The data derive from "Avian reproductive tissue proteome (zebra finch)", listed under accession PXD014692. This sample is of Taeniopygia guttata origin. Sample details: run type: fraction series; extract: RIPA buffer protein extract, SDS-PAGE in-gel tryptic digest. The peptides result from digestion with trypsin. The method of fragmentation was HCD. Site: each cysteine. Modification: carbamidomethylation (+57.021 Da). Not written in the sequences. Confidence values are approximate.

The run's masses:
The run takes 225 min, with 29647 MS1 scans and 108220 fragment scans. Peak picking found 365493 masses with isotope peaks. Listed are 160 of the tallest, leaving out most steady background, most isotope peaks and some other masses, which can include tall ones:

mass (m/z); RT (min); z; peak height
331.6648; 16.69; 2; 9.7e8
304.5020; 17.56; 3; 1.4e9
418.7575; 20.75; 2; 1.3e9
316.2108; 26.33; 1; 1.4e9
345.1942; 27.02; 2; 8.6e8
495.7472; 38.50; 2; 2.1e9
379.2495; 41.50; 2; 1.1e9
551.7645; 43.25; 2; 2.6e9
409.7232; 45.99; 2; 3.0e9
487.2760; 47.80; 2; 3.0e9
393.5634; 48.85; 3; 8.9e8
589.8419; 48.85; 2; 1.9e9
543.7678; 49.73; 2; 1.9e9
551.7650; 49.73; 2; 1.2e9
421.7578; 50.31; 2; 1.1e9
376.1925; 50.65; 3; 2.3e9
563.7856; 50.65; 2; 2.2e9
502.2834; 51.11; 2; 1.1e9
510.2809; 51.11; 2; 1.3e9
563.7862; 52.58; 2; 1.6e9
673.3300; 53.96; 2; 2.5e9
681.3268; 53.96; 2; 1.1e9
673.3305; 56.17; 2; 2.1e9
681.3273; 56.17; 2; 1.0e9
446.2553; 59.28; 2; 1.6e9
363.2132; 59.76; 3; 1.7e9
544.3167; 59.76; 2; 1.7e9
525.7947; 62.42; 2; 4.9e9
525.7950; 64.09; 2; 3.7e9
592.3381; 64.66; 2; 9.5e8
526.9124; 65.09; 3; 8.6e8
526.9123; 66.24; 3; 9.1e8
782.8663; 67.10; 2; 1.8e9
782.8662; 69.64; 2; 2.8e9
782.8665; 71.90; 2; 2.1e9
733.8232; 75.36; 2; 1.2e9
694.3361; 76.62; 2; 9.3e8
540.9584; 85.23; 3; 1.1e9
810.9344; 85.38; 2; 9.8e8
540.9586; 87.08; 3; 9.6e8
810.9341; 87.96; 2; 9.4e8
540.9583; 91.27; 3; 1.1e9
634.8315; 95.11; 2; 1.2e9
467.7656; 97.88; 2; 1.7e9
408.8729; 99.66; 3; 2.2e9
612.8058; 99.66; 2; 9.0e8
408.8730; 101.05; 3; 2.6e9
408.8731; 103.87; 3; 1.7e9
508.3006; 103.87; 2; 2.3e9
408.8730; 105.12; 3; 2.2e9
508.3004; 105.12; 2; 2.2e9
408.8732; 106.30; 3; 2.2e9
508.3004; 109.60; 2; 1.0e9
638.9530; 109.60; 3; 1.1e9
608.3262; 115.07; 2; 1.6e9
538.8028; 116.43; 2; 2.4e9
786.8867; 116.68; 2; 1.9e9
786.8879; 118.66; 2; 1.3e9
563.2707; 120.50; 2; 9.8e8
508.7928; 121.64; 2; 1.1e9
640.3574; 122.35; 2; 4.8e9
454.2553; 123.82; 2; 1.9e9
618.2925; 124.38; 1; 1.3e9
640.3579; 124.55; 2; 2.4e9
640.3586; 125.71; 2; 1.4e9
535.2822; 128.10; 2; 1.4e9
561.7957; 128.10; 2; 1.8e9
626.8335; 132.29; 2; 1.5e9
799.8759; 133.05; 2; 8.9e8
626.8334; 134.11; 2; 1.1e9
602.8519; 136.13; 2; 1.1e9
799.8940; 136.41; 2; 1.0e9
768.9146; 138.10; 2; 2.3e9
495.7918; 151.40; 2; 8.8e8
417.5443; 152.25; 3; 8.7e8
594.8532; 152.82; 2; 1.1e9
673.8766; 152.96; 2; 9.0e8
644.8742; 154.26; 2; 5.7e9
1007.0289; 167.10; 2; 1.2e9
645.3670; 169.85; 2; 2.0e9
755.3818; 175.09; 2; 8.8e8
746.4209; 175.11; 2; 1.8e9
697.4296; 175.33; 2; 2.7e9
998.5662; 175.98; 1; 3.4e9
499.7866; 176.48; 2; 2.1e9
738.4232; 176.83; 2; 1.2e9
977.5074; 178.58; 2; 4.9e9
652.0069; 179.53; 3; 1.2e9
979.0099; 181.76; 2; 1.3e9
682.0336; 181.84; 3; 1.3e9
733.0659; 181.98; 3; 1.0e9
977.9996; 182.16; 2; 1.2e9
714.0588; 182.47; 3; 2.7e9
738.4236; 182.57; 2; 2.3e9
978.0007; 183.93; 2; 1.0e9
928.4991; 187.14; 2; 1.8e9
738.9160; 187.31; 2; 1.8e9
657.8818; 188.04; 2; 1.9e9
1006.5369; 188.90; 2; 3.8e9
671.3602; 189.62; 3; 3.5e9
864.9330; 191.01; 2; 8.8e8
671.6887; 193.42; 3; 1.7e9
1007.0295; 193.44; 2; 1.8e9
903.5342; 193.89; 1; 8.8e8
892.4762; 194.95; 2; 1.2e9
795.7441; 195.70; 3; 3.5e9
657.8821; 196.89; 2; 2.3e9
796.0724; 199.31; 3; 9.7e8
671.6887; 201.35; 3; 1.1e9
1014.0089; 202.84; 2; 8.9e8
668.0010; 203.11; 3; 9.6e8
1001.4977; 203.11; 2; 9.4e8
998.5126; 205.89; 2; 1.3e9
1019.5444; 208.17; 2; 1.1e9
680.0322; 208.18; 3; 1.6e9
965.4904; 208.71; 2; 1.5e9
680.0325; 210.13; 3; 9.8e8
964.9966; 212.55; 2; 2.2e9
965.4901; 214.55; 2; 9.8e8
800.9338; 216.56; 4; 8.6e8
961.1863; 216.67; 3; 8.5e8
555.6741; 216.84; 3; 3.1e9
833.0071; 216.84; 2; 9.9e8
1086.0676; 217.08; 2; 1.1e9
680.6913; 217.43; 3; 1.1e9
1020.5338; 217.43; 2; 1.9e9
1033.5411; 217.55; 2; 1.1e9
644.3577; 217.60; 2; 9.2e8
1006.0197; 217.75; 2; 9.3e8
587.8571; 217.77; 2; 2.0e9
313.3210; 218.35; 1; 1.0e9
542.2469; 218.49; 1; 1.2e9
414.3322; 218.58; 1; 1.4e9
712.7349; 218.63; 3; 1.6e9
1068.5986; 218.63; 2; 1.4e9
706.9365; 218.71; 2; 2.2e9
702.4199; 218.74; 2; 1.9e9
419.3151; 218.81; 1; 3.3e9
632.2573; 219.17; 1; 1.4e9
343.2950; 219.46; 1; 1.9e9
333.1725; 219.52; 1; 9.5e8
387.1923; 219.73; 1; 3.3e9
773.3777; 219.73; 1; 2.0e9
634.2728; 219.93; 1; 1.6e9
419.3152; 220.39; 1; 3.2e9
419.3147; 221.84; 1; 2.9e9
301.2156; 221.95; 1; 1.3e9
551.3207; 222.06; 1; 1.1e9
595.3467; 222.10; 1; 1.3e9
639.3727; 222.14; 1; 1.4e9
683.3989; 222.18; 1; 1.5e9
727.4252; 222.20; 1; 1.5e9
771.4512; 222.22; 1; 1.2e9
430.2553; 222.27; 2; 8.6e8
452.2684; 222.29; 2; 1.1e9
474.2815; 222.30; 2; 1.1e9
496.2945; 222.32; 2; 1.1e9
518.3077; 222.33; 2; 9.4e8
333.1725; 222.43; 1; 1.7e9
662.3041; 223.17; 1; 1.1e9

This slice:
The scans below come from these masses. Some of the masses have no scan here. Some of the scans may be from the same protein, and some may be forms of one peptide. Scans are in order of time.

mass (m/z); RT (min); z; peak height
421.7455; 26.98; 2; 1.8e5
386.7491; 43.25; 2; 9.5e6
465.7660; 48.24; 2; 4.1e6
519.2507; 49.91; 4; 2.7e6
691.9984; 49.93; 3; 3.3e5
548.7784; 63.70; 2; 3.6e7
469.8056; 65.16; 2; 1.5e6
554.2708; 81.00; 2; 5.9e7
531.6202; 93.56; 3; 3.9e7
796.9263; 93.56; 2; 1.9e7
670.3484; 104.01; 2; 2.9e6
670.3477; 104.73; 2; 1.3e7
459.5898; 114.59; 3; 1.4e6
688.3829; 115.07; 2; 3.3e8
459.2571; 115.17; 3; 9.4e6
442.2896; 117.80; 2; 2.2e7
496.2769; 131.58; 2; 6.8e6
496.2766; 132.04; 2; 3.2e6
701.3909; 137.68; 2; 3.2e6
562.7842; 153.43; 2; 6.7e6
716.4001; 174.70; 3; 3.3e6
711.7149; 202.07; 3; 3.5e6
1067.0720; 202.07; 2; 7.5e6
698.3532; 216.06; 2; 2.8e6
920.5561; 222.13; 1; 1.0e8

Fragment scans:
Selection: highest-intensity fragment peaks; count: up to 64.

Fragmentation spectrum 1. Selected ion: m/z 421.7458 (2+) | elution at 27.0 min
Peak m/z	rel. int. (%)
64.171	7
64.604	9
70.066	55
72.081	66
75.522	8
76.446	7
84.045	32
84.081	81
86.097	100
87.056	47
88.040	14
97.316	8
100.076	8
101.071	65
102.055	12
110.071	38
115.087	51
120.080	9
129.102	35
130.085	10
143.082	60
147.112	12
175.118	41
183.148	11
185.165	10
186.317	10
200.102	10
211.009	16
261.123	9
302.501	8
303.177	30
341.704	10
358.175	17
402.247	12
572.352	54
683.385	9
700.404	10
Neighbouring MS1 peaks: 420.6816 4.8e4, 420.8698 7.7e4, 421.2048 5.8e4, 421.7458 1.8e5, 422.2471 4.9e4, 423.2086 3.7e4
Explained peaks: {"175.118": "y1 +R", "303.177": "y2 +Q", "402.247": "y3 +V", "572.352": "y5 +GL", "700.404": "y6 +Q", "143.082": "b2 +AA", "683.385": "y6-NH3", "115.087": "a2", "200.102": "internal AQ", "72.081": "V immonium", "84.045": "Q-NH3 immonium", "86.097": "L/I immonium", "101.071": "Q immonium"}
Candidate: AAQGLVQR
Reliability: 98%
Could also be: -
Source protein: ATP synthase subunit g (ATP5MG, B5G3Y3)

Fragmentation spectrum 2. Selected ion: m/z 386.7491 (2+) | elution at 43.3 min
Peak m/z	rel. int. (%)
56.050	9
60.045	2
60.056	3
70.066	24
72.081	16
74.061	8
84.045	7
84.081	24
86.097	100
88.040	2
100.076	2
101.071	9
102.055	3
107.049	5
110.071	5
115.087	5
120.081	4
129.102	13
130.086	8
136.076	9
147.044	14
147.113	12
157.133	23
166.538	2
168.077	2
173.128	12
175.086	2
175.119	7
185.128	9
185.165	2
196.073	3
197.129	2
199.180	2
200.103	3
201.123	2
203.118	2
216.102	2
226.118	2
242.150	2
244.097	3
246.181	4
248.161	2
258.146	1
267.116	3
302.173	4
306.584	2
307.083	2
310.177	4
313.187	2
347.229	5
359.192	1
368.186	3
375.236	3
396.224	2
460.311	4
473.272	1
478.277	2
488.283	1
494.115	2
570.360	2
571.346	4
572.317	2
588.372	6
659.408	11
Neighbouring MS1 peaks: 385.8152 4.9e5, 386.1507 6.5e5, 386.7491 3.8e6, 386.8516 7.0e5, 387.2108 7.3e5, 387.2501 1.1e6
Explained peaks: {"147.113": "y1 +K", "246.181": "y2 +V", "347.229": "y3 +T", "460.311": "y4 +L", "588.372": "y5 +Q", "659.408": "y6 +A", "185.128": "b2 +LA", "313.187": "b3 +Q", "129.102": "y1-H2O", "130.086": "y1-NH3", "570.360": "y5-H2O", "571.346": "y5-NH3", "157.133": "a2", "173.128": "internal TV-CO", "200.103": "internal AQ", "201.123": "internal TV", "242.150": "internal QL", "72.081": "V immonium", "74.061": "T immonium", "84.045": "Q-NH3 immonium", "84.081": "K-NH3 immonium", "86.097": "L/I immonium", "101.071": "Q immonium"}
Candidate: LAQLTVK
Reliability: 95%
Could also be: -
Source protein: ATP synthase subunit g (ATP5MG, B5G3Y3)

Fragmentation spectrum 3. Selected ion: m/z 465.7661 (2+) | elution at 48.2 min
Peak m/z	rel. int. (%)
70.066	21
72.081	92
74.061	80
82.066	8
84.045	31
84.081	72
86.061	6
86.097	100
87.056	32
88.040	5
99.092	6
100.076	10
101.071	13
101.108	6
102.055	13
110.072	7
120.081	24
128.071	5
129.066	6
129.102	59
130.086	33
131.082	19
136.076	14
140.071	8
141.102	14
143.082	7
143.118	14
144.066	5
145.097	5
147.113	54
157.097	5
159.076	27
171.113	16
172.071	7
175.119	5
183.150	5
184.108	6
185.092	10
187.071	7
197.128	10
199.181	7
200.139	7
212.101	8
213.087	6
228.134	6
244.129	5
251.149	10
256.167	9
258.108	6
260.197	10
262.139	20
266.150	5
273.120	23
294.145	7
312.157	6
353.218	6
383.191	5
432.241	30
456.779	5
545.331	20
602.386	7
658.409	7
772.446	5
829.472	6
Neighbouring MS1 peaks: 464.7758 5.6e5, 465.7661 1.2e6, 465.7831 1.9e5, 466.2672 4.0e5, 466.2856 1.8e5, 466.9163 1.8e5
Explained peaks: {"147.113": "y1 +K", "262.139": "y2 +D", "432.241": "y4 +GI", "545.331": "y5 +I", "658.409": "y6 +L", "772.446": "y7 +N", "829.472": "y8 +G", "159.076": "b2 +TG", "273.120": "b3 +N", "129.102": "y1-H2O", "130.086": "y1-NH3", "244.129": "y2-H2O", "74.061": "a1", "131.082": "a2", "84.081": "K-NH3 immonium", "86.097": "L/I immonium", "87.056": "N immonium", "88.040": "D immonium", "101.108": "K immonium"}
Candidate: TGNLIGIDK
Reliability: 99%
Could also be: -
Source protein: NADH dehydrogenase [ubiquinone] 1 alpha subcomplex subunit 12 (NDUFA12, A0A674GNV0)

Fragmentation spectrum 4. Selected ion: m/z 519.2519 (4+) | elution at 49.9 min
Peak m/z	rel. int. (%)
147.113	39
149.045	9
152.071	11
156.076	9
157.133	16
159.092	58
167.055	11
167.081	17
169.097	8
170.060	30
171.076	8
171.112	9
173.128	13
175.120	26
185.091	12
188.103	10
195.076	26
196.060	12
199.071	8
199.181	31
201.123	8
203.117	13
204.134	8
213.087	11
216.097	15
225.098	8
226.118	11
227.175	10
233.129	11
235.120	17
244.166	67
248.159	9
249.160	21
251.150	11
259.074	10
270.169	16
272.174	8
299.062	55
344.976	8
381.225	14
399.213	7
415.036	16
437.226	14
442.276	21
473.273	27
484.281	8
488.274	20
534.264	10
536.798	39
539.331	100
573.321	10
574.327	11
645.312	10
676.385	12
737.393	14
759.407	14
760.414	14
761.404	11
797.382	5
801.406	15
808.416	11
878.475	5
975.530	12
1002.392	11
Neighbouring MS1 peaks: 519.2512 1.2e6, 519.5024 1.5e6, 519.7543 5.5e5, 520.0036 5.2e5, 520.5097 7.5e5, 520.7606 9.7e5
Explained peaks: {"175.120": "y1 +R", "442.276": "y4 +PVA", "539.331": "y5 +P", "270.169": "y5(2+)", "676.385": "y6 +H", "878.475": "y8 +TT", "975.530": "y9 +P", "488.274": "y9(2+)", "536.798": "y10(2+) +P", "437.226": "b3 +WLH", "1002.392": "b8", "760.414": "y7-NH3", "272.174": "a2", "534.264": "internal PPTTH", "159.092": "W immonium"}
Candidate: WLHSM[+15.9949]TDDPPTTHPPVAR
Reliability: 90%
Could also be: -
Source protein: NADH dehydrogenase [ubiquinone] 1 alpha subcomplex subunit 12 (NDUFA12, A0A674GNV0)

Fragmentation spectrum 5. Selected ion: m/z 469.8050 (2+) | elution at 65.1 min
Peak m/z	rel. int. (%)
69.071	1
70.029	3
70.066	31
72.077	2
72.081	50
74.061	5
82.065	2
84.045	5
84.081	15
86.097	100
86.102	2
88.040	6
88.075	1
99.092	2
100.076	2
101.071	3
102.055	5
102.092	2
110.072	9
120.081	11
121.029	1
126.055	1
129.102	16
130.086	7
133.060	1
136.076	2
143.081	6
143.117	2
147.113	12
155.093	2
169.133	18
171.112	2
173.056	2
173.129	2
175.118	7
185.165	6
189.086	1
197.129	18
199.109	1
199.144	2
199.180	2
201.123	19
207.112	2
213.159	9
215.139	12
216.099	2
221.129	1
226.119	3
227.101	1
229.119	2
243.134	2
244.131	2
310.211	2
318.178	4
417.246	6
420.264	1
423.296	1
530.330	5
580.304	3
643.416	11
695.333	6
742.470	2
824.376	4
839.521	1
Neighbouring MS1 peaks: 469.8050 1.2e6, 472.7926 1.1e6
Explained peaks: {"147.113": "y1 +K", "318.178": "y3 +GN", "417.246": "y4 +V", "530.330": "y5 +I", "197.129": "b2 +VP", "310.211": "b3 +I", "129.102": "y1-H2O", "130.086": "y1-NH3", "244.131": "y2-NH3", "169.133": "a2", "185.165": "internal IV-CO", "213.159": "internal IV", "423.296": "internal PIVI", "70.066": "P immonium", "72.081": "V immonium", "84.081": "K-NH3 immonium", "86.097": "L/I immonium"}
Candidate: VPIVIVGNK
Reliability: 99%
Could also be: -
Source protein: small monomeric GTPase (LOC100220690, A0A674GXD7)

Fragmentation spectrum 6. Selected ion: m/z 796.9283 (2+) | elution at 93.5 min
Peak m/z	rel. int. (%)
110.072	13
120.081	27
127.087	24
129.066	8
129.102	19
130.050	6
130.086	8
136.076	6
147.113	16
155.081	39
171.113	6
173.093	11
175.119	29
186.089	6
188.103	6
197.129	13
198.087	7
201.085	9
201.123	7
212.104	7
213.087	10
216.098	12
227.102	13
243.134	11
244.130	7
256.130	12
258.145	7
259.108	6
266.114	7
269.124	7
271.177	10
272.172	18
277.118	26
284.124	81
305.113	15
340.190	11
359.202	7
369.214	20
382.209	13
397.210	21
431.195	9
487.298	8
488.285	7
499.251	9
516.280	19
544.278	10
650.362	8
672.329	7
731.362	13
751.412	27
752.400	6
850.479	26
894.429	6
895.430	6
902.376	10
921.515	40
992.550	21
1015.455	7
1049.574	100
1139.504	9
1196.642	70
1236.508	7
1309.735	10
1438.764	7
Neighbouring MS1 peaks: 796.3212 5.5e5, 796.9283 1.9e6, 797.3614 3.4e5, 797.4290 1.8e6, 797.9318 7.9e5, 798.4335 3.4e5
Explained peaks: {"175.119": "y1 +R", "272.172": "y2 +P", "487.298": "y4 +SK", "650.362": "y5 +Y", "751.412": "y6 +T", "850.479": "y7 +V", "921.515": "y8 +A", "992.550": "y9 +A", "1049.574": "y10 +G", "1196.642": "y11 +F", "1309.735": "y12 +L", "1438.764": "y13 +E", "155.081": "b2 +GP", "284.124": "b3 +E", "397.210": "b4 +L", "544.278": "b5 +F", "672.329": "b7 +GA", "516.280": "y10-H2O(2+)", "266.114": "b3-H2O", "127.087": "a2", "256.130": "a3", "369.214": "a4", "129.066": "internal GA", "171.113": "internal AV", "201.123": "internal VT", "227.102": "internal PE", "243.134": "internal EL", "120.081": "F immonium", "136.076": "Y immonium"}
Candidate: GPELFGAAVTYSKPR
Reliability: 99%
Could also be: -
Source protein: ATP synthase subunit g (ATP5MG, B5G3Y3)

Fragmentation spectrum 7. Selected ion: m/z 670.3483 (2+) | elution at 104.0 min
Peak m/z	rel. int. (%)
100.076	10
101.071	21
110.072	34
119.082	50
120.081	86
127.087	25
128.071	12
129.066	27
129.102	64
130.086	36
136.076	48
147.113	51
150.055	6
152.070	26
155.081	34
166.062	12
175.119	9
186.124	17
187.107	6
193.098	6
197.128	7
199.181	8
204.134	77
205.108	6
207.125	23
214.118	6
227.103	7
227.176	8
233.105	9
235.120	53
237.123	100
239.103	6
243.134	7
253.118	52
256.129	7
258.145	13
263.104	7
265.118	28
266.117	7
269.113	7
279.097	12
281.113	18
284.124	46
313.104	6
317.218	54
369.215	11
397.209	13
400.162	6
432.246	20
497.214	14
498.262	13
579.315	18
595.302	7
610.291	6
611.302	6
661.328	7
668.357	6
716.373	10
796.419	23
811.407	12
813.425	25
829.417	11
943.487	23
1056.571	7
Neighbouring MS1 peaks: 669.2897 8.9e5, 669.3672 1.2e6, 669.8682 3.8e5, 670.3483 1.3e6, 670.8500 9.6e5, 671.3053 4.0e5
Compared with scan 6, this peptide measures about 253.16 Da lighter. Shared peaks include that scan's b2, b3 and b4. Moved by the same mass: that scan's y8 to 668.357 (y6 here), y10 to 796.419 (y8 here), y12 to 1056.571 (y10 here).
Explained peaks: {"147.113": "y1 +K", "668.357": "y6", "796.419": "y8 +GA", "1056.571": "y10 +LF", "155.081": "b2 +GP", "284.124": "b3 +E", "397.209": "b4 +L", "943.487": "b10", "129.102": "y1-H2O", "130.086": "y1-NH3", "579.315": "y5-H2O", "266.117": "b3-H2O", "127.087": "a2", "256.129": "a3", "369.215": "a4", "120.081": "F immonium", "136.076": "Y immonium"}
Candidate: GPELFGAAVTYSK
Reliability: 99%
Could also be: -
Source protein: ATP synthase subunit g (ATP5MG, B5G3Y3)

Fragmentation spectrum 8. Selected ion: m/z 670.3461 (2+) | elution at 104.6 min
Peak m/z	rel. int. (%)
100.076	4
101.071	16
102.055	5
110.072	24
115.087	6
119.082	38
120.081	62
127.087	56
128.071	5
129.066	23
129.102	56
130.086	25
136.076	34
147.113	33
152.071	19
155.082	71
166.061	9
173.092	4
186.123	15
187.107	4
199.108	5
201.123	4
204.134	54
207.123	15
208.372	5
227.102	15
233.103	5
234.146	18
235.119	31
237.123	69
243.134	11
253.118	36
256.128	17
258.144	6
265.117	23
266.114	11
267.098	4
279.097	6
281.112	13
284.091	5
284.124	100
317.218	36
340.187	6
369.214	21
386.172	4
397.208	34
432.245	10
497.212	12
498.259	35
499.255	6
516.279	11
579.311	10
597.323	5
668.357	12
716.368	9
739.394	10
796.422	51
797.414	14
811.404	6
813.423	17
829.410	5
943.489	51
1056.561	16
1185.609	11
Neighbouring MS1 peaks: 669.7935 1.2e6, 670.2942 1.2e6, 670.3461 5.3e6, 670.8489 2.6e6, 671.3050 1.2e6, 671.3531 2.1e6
Same precursor as scan 7. Shared peaks include that scan's b2, b3, b4, b10, y1, y6, y8 and y10.
Explained peaks: {"147.113": "y1 +K", "234.146": "y2 +S", "498.259": "y4 +TY", "597.323": "y5 +V", "668.357": "y6 +A", "739.394": "y7 +A", "796.422": "y8 +G", "1056.561": "y10 +LF", "1185.609": "y11 +E", "155.082": "b2 +GP", "284.124": "b3 +E", "397.208": "b4 +L", "943.489": "b10", "129.102": "y1-H2O", "130.086": "y1-NH3", "579.311": "y5-H2O", "266.114": "b3-H2O", "127.087": "a2", "256.128": "a3", "369.214": "a4", "101.071": "internal GA-CO", "129.066": "internal GA", "199.108": "internal PE-CO", "201.123": "internal VT", "227.102": "internal PE", "237.123": "internal TY-CO", "243.134": "internal EL", "265.117": "internal TY", "340.187": "internal PEL", "102.055": "E immonium", "120.081": "F immonium", "136.076": "Y immonium"}
Candidate: GPELFGAAVTYSK
Reliability: 99%
Could also be: -
Source protein: ATP synthase subunit g (ATP5MG, B5G3Y3)

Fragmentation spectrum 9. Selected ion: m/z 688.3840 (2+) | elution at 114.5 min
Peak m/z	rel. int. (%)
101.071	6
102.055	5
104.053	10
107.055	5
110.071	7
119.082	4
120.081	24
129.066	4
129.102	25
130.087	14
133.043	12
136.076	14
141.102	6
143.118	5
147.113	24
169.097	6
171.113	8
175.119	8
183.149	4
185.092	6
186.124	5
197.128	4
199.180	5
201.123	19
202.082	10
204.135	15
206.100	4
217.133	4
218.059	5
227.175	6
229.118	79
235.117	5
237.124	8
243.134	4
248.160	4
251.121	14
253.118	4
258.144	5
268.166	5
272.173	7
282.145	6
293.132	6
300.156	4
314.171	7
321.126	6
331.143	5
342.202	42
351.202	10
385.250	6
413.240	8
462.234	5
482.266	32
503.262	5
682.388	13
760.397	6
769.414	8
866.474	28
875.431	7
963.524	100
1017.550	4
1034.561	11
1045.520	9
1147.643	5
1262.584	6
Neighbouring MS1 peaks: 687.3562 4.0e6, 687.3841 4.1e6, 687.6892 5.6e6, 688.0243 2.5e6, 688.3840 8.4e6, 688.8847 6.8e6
Explained peaks: {"175.119": "y1 +R", "272.173": "y2 +P", "385.250": "y3 +I", "682.388": "y6 +PAE", "769.414": "y7 +S", "866.474": "y8 +P", "963.524": "y9 +P", "482.266": "y9(2+)", "1034.561": "y10 +A", "1147.643": "y11 +L", "229.118": "b2 +VE", "342.202": "b3 +L", "413.240": "b4 +A", "201.123": "a2", "141.102": "internal AP-CO", "169.097": "internal AP", "185.092": "internal PS", "243.134": "internal EL", "282.145": "internal PPS", "314.171": "internal ELA", "102.055": "E immonium"}
Candidate: VELAPPSPAEIPR
Reliability: 99%
Could also be: -
Source protein: ATP synthase subunit g (ATP5MG, B5G3Y3)

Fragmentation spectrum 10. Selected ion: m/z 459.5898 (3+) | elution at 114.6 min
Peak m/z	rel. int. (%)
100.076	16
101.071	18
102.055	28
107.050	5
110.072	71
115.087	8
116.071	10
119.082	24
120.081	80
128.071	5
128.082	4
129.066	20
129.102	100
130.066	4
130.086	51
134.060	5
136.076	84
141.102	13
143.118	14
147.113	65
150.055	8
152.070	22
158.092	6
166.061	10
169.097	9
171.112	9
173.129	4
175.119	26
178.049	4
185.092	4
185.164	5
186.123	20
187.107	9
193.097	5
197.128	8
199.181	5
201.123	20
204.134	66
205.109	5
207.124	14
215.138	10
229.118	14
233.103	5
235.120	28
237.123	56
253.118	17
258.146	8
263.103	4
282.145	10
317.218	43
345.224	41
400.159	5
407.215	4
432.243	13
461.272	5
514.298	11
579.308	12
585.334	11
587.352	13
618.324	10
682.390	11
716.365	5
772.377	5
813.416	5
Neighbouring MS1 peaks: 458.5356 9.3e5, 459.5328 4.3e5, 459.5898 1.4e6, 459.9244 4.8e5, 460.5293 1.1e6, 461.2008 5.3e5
Explained peaks: {"175.119": "y1 +R", "514.298": "y4 +EIP", "585.334": "y5 +A", "682.390": "y6 +P", "229.118": "b2 +VE", "158.092": "y1-NH3", "201.123": "a2", "102.055": "E immonium"}
Candidate: VELAPPSPAEIPR picked at isotope +1
Reliability: 70%
Could also be: -
Source protein: ATP synthase subunit g (ATP5MG, B5G3Y3), if the peptide is right

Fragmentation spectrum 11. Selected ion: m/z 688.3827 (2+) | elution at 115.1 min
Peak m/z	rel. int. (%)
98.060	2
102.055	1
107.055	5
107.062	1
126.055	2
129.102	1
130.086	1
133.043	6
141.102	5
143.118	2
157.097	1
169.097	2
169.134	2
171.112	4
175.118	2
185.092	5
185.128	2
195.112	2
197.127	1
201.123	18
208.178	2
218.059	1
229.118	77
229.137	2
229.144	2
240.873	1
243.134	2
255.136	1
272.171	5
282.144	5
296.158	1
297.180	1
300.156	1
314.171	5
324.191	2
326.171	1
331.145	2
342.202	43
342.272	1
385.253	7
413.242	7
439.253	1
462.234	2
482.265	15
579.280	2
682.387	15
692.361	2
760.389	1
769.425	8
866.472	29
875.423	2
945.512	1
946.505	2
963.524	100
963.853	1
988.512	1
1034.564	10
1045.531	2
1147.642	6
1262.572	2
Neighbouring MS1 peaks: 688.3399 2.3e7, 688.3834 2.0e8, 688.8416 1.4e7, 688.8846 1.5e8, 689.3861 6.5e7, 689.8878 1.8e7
The same precursor as scan 9. Recurring here: scan 9's y3, y6, y7, y8, y9, y9(2+), y10 and y11.
Explained peaks: {"175.118": "y1 +R", "272.171": "y2 +P", "385.253": "y3 +I", "682.387": "y6 +PAE", "769.425": "y7 +S", "866.472": "y8 +P", "963.524": "y9 +P", "482.265": "y9(2+)", "1034.564": "y10 +A", "1147.642": "y11 +L", "229.118": "b2 +VE", "342.202": "b3 +L", "413.242": "b4 +A", "945.512": "y9-H2O", "946.505": "y9-NH3", "324.191": "b3-H2O", "201.123": "a2", "141.102": "internal AP-CO", "157.097": "internal PS-CO", "169.097": "internal AP", "185.092": "internal PS", "185.128": "internal LA", "195.112": "internal PP", "243.134": "internal EL", "282.144": "internal PPS", "296.158": "internal ELA-H2O", "314.171": "internal ELA", "579.280": "internal PPSPAE", "102.055": "E immonium"}
Candidate: VELAPPSPAEIPR
Reliability: 99%
Could also be: -
Source protein: ATP synthase subunit g (ATP5MG, B5G3Y3)

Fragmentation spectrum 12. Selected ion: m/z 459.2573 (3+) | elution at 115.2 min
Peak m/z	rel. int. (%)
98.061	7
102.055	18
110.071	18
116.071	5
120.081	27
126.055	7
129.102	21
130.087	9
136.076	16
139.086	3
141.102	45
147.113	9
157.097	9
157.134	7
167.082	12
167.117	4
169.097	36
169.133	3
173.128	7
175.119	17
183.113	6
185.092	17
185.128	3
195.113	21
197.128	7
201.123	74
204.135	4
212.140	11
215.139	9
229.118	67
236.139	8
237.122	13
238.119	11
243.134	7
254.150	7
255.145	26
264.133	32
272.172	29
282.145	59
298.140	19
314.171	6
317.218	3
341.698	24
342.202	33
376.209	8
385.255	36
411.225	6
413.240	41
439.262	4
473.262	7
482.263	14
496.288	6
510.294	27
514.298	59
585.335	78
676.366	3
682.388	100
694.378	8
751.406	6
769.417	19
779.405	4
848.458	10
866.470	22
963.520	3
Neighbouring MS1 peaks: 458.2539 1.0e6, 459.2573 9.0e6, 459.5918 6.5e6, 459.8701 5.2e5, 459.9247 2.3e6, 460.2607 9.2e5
The same neutral mass as scan 11, at another charge and at about the same time. Recurring here: that scan's y1, y2, y3, y6, y7, y8, y9 and y9(2+).
Explained peaks: {"175.119": "y1 +R", "272.172": "y2 +P", "385.255": "y3 +I", "514.298": "y4 +E", "585.335": "y5 +A", "682.388": "y6 +P", "341.698": "y6(2+)", "769.417": "y7 +S", "866.470": "y8 +P", "963.520": "y9 +P", "482.263": "y9(2+)", "229.118": "b2 +VE", "342.202": "b3 +L", "413.240": "b4 +A", "510.294": "b5 +P", "694.378": "b7 +PS", "255.145": "y2-NH3", "496.288": "y4-H2O", "751.406": "y7-H2O", "376.209": "y7-H2O(2+)", "848.458": "y8-H2O", "473.262": "y9-H2O(2+)", "676.366": "b7-H2O", "201.123": "a2", "141.102": "internal AP-CO", "157.097": "internal PS-CO", "157.134": "internal LA-CO", "167.082": "internal PS-H2O", "167.117": "internal PP-CO", "169.097": "internal AP", "185.092": "internal PS", "185.128": "internal LA", "195.113": "internal PP", "215.139": "internal EL-CO", "243.134": "internal EL", "264.133": "internal PPS-H2O", "282.145": "internal PPS", "298.140": "internal PAE", "314.171": "internal ELA", "411.225": "internal ELAP", "102.055": "E immonium"}
Candidate: VELAPPSPAEIPR
Reliability: 99%
Could also be: -
Source protein: ATP synthase subunit g (ATP5MG, B5G3Y3)

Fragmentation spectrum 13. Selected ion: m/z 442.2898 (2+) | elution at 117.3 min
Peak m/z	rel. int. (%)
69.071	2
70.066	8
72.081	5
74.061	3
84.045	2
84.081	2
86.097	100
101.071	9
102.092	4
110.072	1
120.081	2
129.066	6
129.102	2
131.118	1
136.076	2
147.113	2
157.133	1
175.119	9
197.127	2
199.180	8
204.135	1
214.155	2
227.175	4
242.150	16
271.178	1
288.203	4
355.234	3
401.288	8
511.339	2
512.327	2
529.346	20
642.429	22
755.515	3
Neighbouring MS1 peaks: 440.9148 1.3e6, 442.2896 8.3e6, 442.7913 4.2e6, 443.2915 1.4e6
Explained peaks: {"175.119": "y1 +R", "288.203": "y2 +L", "401.288": "y3 +L", "529.346": "y4 +Q", "642.429": "y5 +L", "755.515": "y6 +I", "129.066": "b2 +GA", "242.150": "b3 +I", "355.234": "b4 +L", "271.178": "y2-NH3", "511.339": "y4-H2O", "101.071": "a2", "214.155": "a3", "199.180": "internal IL-CO", "227.175": "internal IL", "84.045": "Q-NH3 immonium", "86.097": "L/I immonium"}
Candidate: GAILQLLR
Reliability: 95%
Could also be: -
Source protein: NADH dehydrogenase [ubiquinone] 1 alpha subcomplex subunit 12 (NDUFA12, A0A674GNV0)

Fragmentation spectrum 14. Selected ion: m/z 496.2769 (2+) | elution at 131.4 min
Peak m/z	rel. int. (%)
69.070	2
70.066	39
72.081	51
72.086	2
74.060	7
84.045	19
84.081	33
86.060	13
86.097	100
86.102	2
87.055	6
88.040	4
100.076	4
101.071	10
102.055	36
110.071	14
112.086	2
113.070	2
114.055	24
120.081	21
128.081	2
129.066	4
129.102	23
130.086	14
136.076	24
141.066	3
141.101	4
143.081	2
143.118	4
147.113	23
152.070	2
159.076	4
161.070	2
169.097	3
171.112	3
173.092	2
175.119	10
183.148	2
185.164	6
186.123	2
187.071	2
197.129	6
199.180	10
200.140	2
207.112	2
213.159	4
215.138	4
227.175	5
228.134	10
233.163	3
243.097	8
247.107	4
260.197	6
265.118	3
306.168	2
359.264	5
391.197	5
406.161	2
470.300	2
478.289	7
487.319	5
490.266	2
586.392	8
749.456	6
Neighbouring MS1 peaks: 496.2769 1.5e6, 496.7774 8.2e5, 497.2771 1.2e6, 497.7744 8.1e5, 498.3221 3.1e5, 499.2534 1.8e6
Explained peaks: {"147.113": "y1 +K", "260.197": "y2 +L", "359.264": "y3 +V", "487.319": "y4 +Q", "586.392": "y5 +V", "749.456": "y6 +Y", "114.055": "b1 +[+42.0106]-A", "243.097": "b2 +E", "406.161": "b3 +Y", "129.102": "y1-H2O", "130.086": "y1-NH3", "470.300": "y4-NH3", "86.060": "a1", "185.164": "internal VL-CO", "200.140": "internal VQ-CO", "213.159": "internal VL", "228.134": "internal VQ", "391.197": "internal YVQ", "490.266": "internal YVQV", "72.081": "V immonium", "84.045": "E-H2O immonium", "84.081": "K-NH3 immonium", "86.097": "L/I immonium", "101.071": "Q immonium", "102.055": "E immonium", "136.076": "Y immonium"}
Candidate: [+42.0106]-AEYVQVLK
Reliability: 99%
Could also be: -
Source protein: NADH dehydrogenase [ubiquinone] 1 alpha subcomplex subunit 12 (NDUFA12, A0A674GNV0)

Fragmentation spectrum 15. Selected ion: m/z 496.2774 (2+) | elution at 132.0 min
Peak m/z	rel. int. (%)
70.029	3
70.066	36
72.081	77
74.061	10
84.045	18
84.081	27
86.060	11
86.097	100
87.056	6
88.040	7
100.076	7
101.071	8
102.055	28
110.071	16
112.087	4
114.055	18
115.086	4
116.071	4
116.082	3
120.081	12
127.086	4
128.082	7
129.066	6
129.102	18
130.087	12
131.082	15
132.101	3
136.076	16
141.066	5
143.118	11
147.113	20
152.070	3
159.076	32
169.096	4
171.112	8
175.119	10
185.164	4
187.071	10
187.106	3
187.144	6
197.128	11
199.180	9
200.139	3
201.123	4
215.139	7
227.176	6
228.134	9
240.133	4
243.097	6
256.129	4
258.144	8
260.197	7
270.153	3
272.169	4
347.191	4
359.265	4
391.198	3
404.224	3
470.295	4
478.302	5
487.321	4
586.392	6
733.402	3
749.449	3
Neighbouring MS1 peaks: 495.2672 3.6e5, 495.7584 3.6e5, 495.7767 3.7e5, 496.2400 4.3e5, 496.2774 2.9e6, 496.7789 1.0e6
The same precursor as scan 14. Shared peaks include scan 14's b1, b2, y1, y2, y3, y4, y5 and y6.
Explained peaks: {"147.113": "y1 +K", "260.197": "y2 +L", "359.265": "y3 +V", "487.321": "y4 +Q", "586.392": "y5 +V", "749.449": "y6 +Y", "114.055": "b1 +[+42.0106]-A", "243.097": "b2 +E", "129.102": "y1-H2O", "130.087": "y1-NH3", "470.295": "y4-NH3", "86.060": "a1", "391.198": "internal YVQ", "72.081": "V immonium", "84.045": "E-H2O immonium", "84.081": "K-NH3 immonium", "86.097": "L/I immonium", "101.071": "Q immonium", "102.055": "E immonium", "136.076": "Y immonium"}
Candidate: [+42.0106]-AEYVQVLK
Reliability: 99%
Could also be: -
Source protein: NADH dehydrogenase [ubiquinone] 1 alpha subcomplex subunit 12 (NDUFA12, A0A674GNV0)

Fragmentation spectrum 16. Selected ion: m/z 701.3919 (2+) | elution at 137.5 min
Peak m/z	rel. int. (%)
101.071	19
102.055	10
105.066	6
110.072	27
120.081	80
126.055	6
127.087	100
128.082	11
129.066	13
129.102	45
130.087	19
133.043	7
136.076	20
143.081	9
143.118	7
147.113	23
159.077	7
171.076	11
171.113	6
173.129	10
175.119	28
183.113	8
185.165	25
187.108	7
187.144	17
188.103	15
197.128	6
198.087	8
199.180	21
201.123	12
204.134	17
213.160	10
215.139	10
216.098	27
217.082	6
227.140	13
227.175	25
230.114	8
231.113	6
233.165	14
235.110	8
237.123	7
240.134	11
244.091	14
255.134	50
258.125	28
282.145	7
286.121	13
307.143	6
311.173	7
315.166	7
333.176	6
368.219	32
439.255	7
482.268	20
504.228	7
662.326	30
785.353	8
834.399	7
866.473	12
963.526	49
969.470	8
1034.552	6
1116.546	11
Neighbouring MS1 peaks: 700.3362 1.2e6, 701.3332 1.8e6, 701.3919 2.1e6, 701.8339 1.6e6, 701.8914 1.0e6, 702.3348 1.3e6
Explained peaks: {"175.119": "y1 +R", "866.473": "y8", "963.526": "y9 +P", "482.268": "y9(2+)", "255.134": "b2 +[+26.0157]-VE", "368.219": "b3 +L", "439.255": "b4 +A", "237.123": "b2-H2O", "227.140": "a2", "282.145": "internal PPS", "102.055": "E immonium"}
Candidate: [+26.0157]-VELAPPSPAEIPR
Reliability: 35%
Could also be: -
Source protein: ATP synthase subunit g (ATP5MG, B5G3Y3), if the peptide is right

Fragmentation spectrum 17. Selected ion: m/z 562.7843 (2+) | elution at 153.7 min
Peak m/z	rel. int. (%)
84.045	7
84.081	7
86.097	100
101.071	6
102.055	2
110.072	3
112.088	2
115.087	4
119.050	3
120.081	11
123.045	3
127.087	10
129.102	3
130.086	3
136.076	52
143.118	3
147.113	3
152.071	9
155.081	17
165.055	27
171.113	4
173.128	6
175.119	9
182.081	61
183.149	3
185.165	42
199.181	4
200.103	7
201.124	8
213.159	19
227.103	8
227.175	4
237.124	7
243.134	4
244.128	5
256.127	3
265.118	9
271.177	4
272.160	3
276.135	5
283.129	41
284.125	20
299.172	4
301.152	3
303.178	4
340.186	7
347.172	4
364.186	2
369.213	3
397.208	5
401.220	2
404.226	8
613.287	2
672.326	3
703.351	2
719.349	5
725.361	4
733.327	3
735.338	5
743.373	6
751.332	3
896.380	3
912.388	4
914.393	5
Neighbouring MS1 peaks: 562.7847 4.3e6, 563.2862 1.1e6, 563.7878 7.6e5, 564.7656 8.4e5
Relative to scan 8, the neutral mass is about 215.12 Da lighter. The peaks in common include that scan's b2, b3 and b4. Shifted by that mass: that scan's y4 to 283.129 (y2 here).
Explained peaks: {"182.081": "y1 +Y", "283.129": "y2 +T", "155.081": "b2 +GP", "284.125": "b3 +E", "397.208": "b4 +L", "743.373": "b8", "265.118": "y2-H2O", "364.186": "y3-H2O", "725.361": "b8-H2O", "127.087": "a2", "256.127": "a3", "369.213": "a4", "143.118": "internal AV-CO", "171.113": "internal AV", "173.128": "internal VT-CO", "200.103": "internal GAA", "201.124": "internal VT", "227.103": "internal PE", "243.134": "internal EL", "272.160": "internal AVT", "276.135": "internal FGA", "299.172": "internal GAAV", "340.186": "internal PEL", "347.172": "internal FGAA", "84.045": "E-H2O immonium", "86.097": "L/I immonium", "102.055": "E immonium", "120.081": "F immonium", "136.076": "Y immonium"}
Candidate: GPELFGAAVTY
Reliability: 99%
Could also be: -
Source protein: ATP synthase subunit g (ATP5MG, B5G3Y3)

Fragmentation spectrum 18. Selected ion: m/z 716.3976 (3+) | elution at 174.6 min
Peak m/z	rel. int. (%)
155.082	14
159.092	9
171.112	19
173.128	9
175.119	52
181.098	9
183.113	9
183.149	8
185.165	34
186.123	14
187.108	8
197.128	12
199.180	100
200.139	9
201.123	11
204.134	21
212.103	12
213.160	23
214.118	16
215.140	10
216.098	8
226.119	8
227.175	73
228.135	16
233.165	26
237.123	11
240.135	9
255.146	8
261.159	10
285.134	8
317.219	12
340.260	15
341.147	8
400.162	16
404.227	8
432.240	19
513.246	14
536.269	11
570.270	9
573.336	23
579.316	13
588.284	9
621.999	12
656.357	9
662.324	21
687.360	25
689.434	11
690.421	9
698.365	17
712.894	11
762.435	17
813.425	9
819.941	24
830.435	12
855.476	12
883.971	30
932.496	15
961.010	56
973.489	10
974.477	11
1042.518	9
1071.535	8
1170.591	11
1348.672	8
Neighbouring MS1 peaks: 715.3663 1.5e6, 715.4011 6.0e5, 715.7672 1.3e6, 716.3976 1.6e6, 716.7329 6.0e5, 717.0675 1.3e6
Explained peaks: {"175.119": "y1 +R", "573.336": "y5", "830.435": "y8 +AAD", "1042.518": "y10 +PD", "656.357": "y12(2+) +LR", "712.894": "y13(2+) +L", "762.435": "y14(2+) +V", "819.941": "y15(2+) +D", "883.971": "y17(2+) +GA", "932.496": "y18(2+) +P", "621.999": "y18(3+)", "961.010": "y19(2+) +G", "227.175": "b2 +LL", "513.246": "y10-NH3(2+)", "199.180": "a2", "155.082": "internal GP", "171.112": "internal LG", "185.165": "internal VL-CO", "212.103": "internal GPG", "213.160": "internal VL", "226.119": "internal PGA", "341.147": "internal PGAD"}
Candidate: LLGPGADVLLRPDAADGLLDR
Reliability: 99%
Could also be: -
Source protein: Adaptor related protein complex 5 subunit sigma 1 (AP5S1, H0Z1Q8)

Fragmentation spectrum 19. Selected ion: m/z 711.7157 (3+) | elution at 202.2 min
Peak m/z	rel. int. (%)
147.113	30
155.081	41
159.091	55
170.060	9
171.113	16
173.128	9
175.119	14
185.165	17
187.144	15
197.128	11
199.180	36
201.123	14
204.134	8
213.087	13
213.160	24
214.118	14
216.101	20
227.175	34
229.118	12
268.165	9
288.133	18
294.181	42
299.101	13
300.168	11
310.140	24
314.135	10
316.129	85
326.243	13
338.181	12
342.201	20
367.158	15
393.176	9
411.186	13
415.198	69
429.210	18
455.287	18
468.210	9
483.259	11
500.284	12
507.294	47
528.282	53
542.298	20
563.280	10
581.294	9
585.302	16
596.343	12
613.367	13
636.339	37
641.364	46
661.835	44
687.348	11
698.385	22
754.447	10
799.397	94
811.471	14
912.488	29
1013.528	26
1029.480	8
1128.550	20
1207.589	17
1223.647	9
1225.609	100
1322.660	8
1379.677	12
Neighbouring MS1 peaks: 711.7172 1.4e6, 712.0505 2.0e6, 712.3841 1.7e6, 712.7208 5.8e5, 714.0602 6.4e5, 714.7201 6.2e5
Explained peaks: {"147.113": "y1 +K", "294.181": "y2 +F", "197.128": "y3(2+) +V", "507.294": "y5 +GG", "636.339": "y6 +E", "799.397": "y7 +Y", "912.488": "y8 +L", "1013.528": "y9 +T", "1128.550": "y10 +D", "1225.609": "y11 +P", "1322.660": "y12 +P", "661.835": "y12(2+)", "1379.677": "y13 +G", "316.129": "b2 +WE", "415.198": "b3 +V", "528.282": "b4 +L", "641.364": "b5 +I", "754.447": "b6 +I", "811.471": "b7 +G", "1207.589": "y11-H2O", "288.133": "a2", "500.284": "a4", "613.367": "a5", "155.081": "internal GP", "171.113": "internal IG", "185.165": "internal VL-CO", "199.180": "internal LI-CO", "201.123": "internal EV-CO", "213.087": "internal PD", "213.160": "internal VL", "214.118": "internal GGV", "227.175": "internal LI", "229.118": "internal EV", "268.165": "internal IGP", "310.140": "internal PPD", "314.135": "internal PDT", "326.243": "internal VLI", "342.201": "internal EVL", "367.158": "internal GPPD", "411.186": "internal PPDT", "455.287": "internal EVLI", "159.091": "W immonium"}
Candidate: WEVLIIGPPDTLYEGGVFK
Reliability: 99%
Could also be: -
Source protein: Ubiquitin-conjugating enzyme E2 G1 (UBE2G1, H0Z0K6)

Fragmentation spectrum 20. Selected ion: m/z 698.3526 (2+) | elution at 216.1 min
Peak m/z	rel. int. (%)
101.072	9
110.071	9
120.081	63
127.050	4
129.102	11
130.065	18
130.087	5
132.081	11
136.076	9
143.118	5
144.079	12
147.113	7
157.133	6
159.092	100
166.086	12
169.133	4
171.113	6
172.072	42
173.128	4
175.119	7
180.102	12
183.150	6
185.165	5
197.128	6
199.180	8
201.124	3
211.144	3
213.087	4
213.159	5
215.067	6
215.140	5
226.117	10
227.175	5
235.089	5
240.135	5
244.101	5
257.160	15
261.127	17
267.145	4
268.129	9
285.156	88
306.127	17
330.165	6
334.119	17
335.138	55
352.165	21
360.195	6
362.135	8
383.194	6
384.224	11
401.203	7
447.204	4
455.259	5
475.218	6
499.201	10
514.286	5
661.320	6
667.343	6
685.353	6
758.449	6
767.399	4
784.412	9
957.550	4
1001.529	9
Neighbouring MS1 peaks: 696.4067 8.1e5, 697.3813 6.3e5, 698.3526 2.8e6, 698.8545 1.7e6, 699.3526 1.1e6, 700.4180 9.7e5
Explained peaks: {"166.086": "y1 +F", "352.165": "y2 +W", "499.201": "y3 +M[+15.9949]", "172.072": "b2 +NG", "285.156": "b3 +L", "384.224": "b4 +V", "455.259": "b5 +A", "685.353": "b7 +TE", "267.145": "b3-H2O", "268.129": "b3-NH3", "667.343": "b7-H2O", "767.399": "b8-NH3", "144.079": "a2", "257.160": "a3", "143.118": "internal GL-CO", "171.113": "internal GL", "185.165": "internal LV-CO", "213.159": "internal LV", "261.127": "internal LM[+15.9949]", "306.127": "internal M[+15.9949]W-CO", "330.165": "internal TEV", "334.119": "internal M[+15.9949]W", "360.195": "internal VLM[+15.9949]", "401.203": "internal VATE", "447.204": "internal LM[+15.9949]W", "120.081": "F immonium", "159.092": "W immonium"}
Candidate: NGLVATEVLM[+15.9949]WF
Reliability: 99%
Could also be: -
Source protein: ATP synthase subunit g (ATP5MG, B5G3Y3)

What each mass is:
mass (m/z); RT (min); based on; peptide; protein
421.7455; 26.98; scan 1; AAQGLVQR; ATP5MG
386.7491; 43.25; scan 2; LAQLTVK; ATP5MG
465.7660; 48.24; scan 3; TGNLIGIDK; NDUFA12
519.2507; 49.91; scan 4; WLHSM[+15.9949]TDDPPTTHPPVAR; NDUFA12
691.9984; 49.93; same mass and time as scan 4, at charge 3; WLHSM[+15.9949]TDDPPTTHPPVAR; NDUFA12
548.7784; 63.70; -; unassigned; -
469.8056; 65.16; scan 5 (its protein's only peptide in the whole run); VPIVIVGNK; small monomeric GTPase (A0A674GXD7) (rests on one peptide)
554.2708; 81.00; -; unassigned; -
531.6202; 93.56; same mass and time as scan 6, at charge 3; GPELFGAAVTYSKPR; ATP5MG
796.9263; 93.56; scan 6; GPELFGAAVTYSKPR; ATP5MG
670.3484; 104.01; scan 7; GPELFGAAVTYSK; ATP5MG
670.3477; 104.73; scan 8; GPELFGAAVTYSK; ATP5MG
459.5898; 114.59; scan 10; VELAPPSPAEIPR picked at isotope +1 (uncertain); ATP5MG, if the peptide is right
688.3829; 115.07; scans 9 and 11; VELAPPSPAEIPR; ATP5MG
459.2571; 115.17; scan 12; VELAPPSPAEIPR; ATP5MG
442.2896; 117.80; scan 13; GAILQLLR; NDUFA12
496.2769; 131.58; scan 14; [+42.0106]-AEYVQVLK; NDUFA12
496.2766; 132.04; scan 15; [+42.0106]-AEYVQVLK; NDUFA12
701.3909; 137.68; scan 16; [+26.0157]-VELAPPSPAEIPR (only a guess); ATP5MG, if the peptide is right
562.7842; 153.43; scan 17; GPELFGAAVTY; ATP5MG
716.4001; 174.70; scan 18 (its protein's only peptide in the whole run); LLGPGADVLLRPDAADGLLDR; AP5S1 (rests on one peptide)
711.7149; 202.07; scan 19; WEVLIIGPPDTLYEGGVFK; UBE2G1
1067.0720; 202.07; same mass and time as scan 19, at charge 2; WEVLIIGPPDTLYEGGVFK; UBE2G1
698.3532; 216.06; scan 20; NGLVATEVLM[+15.9949]WF; ATP5MG
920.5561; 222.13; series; probably a PEG-type polymer or detergent, one of a series 44.026 Da apart in neutral mass; -

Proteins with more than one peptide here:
- Scans 1, 2, 6, 7, 8, 9, 11, 12, 17 and 20: 7 peptides of ATP synthase subunit g (ATP5MG, B5G3Y3). These scans cover residues 4-11, 16-30, 40-52, 69-75 and 80-91 of its 107 residues. Scans 10 and 16 may belong here too.
- Scans 3, 4, 13, 14 and 15: 4 peptides of NADH dehydrogenase [ubiquinone] 1 alpha subcomplex subunit 12 (NDUFA12, A0A674GNV0). These scans cover residues 41-48, 62-69, 75-83 and 129-146 of its 185 residues.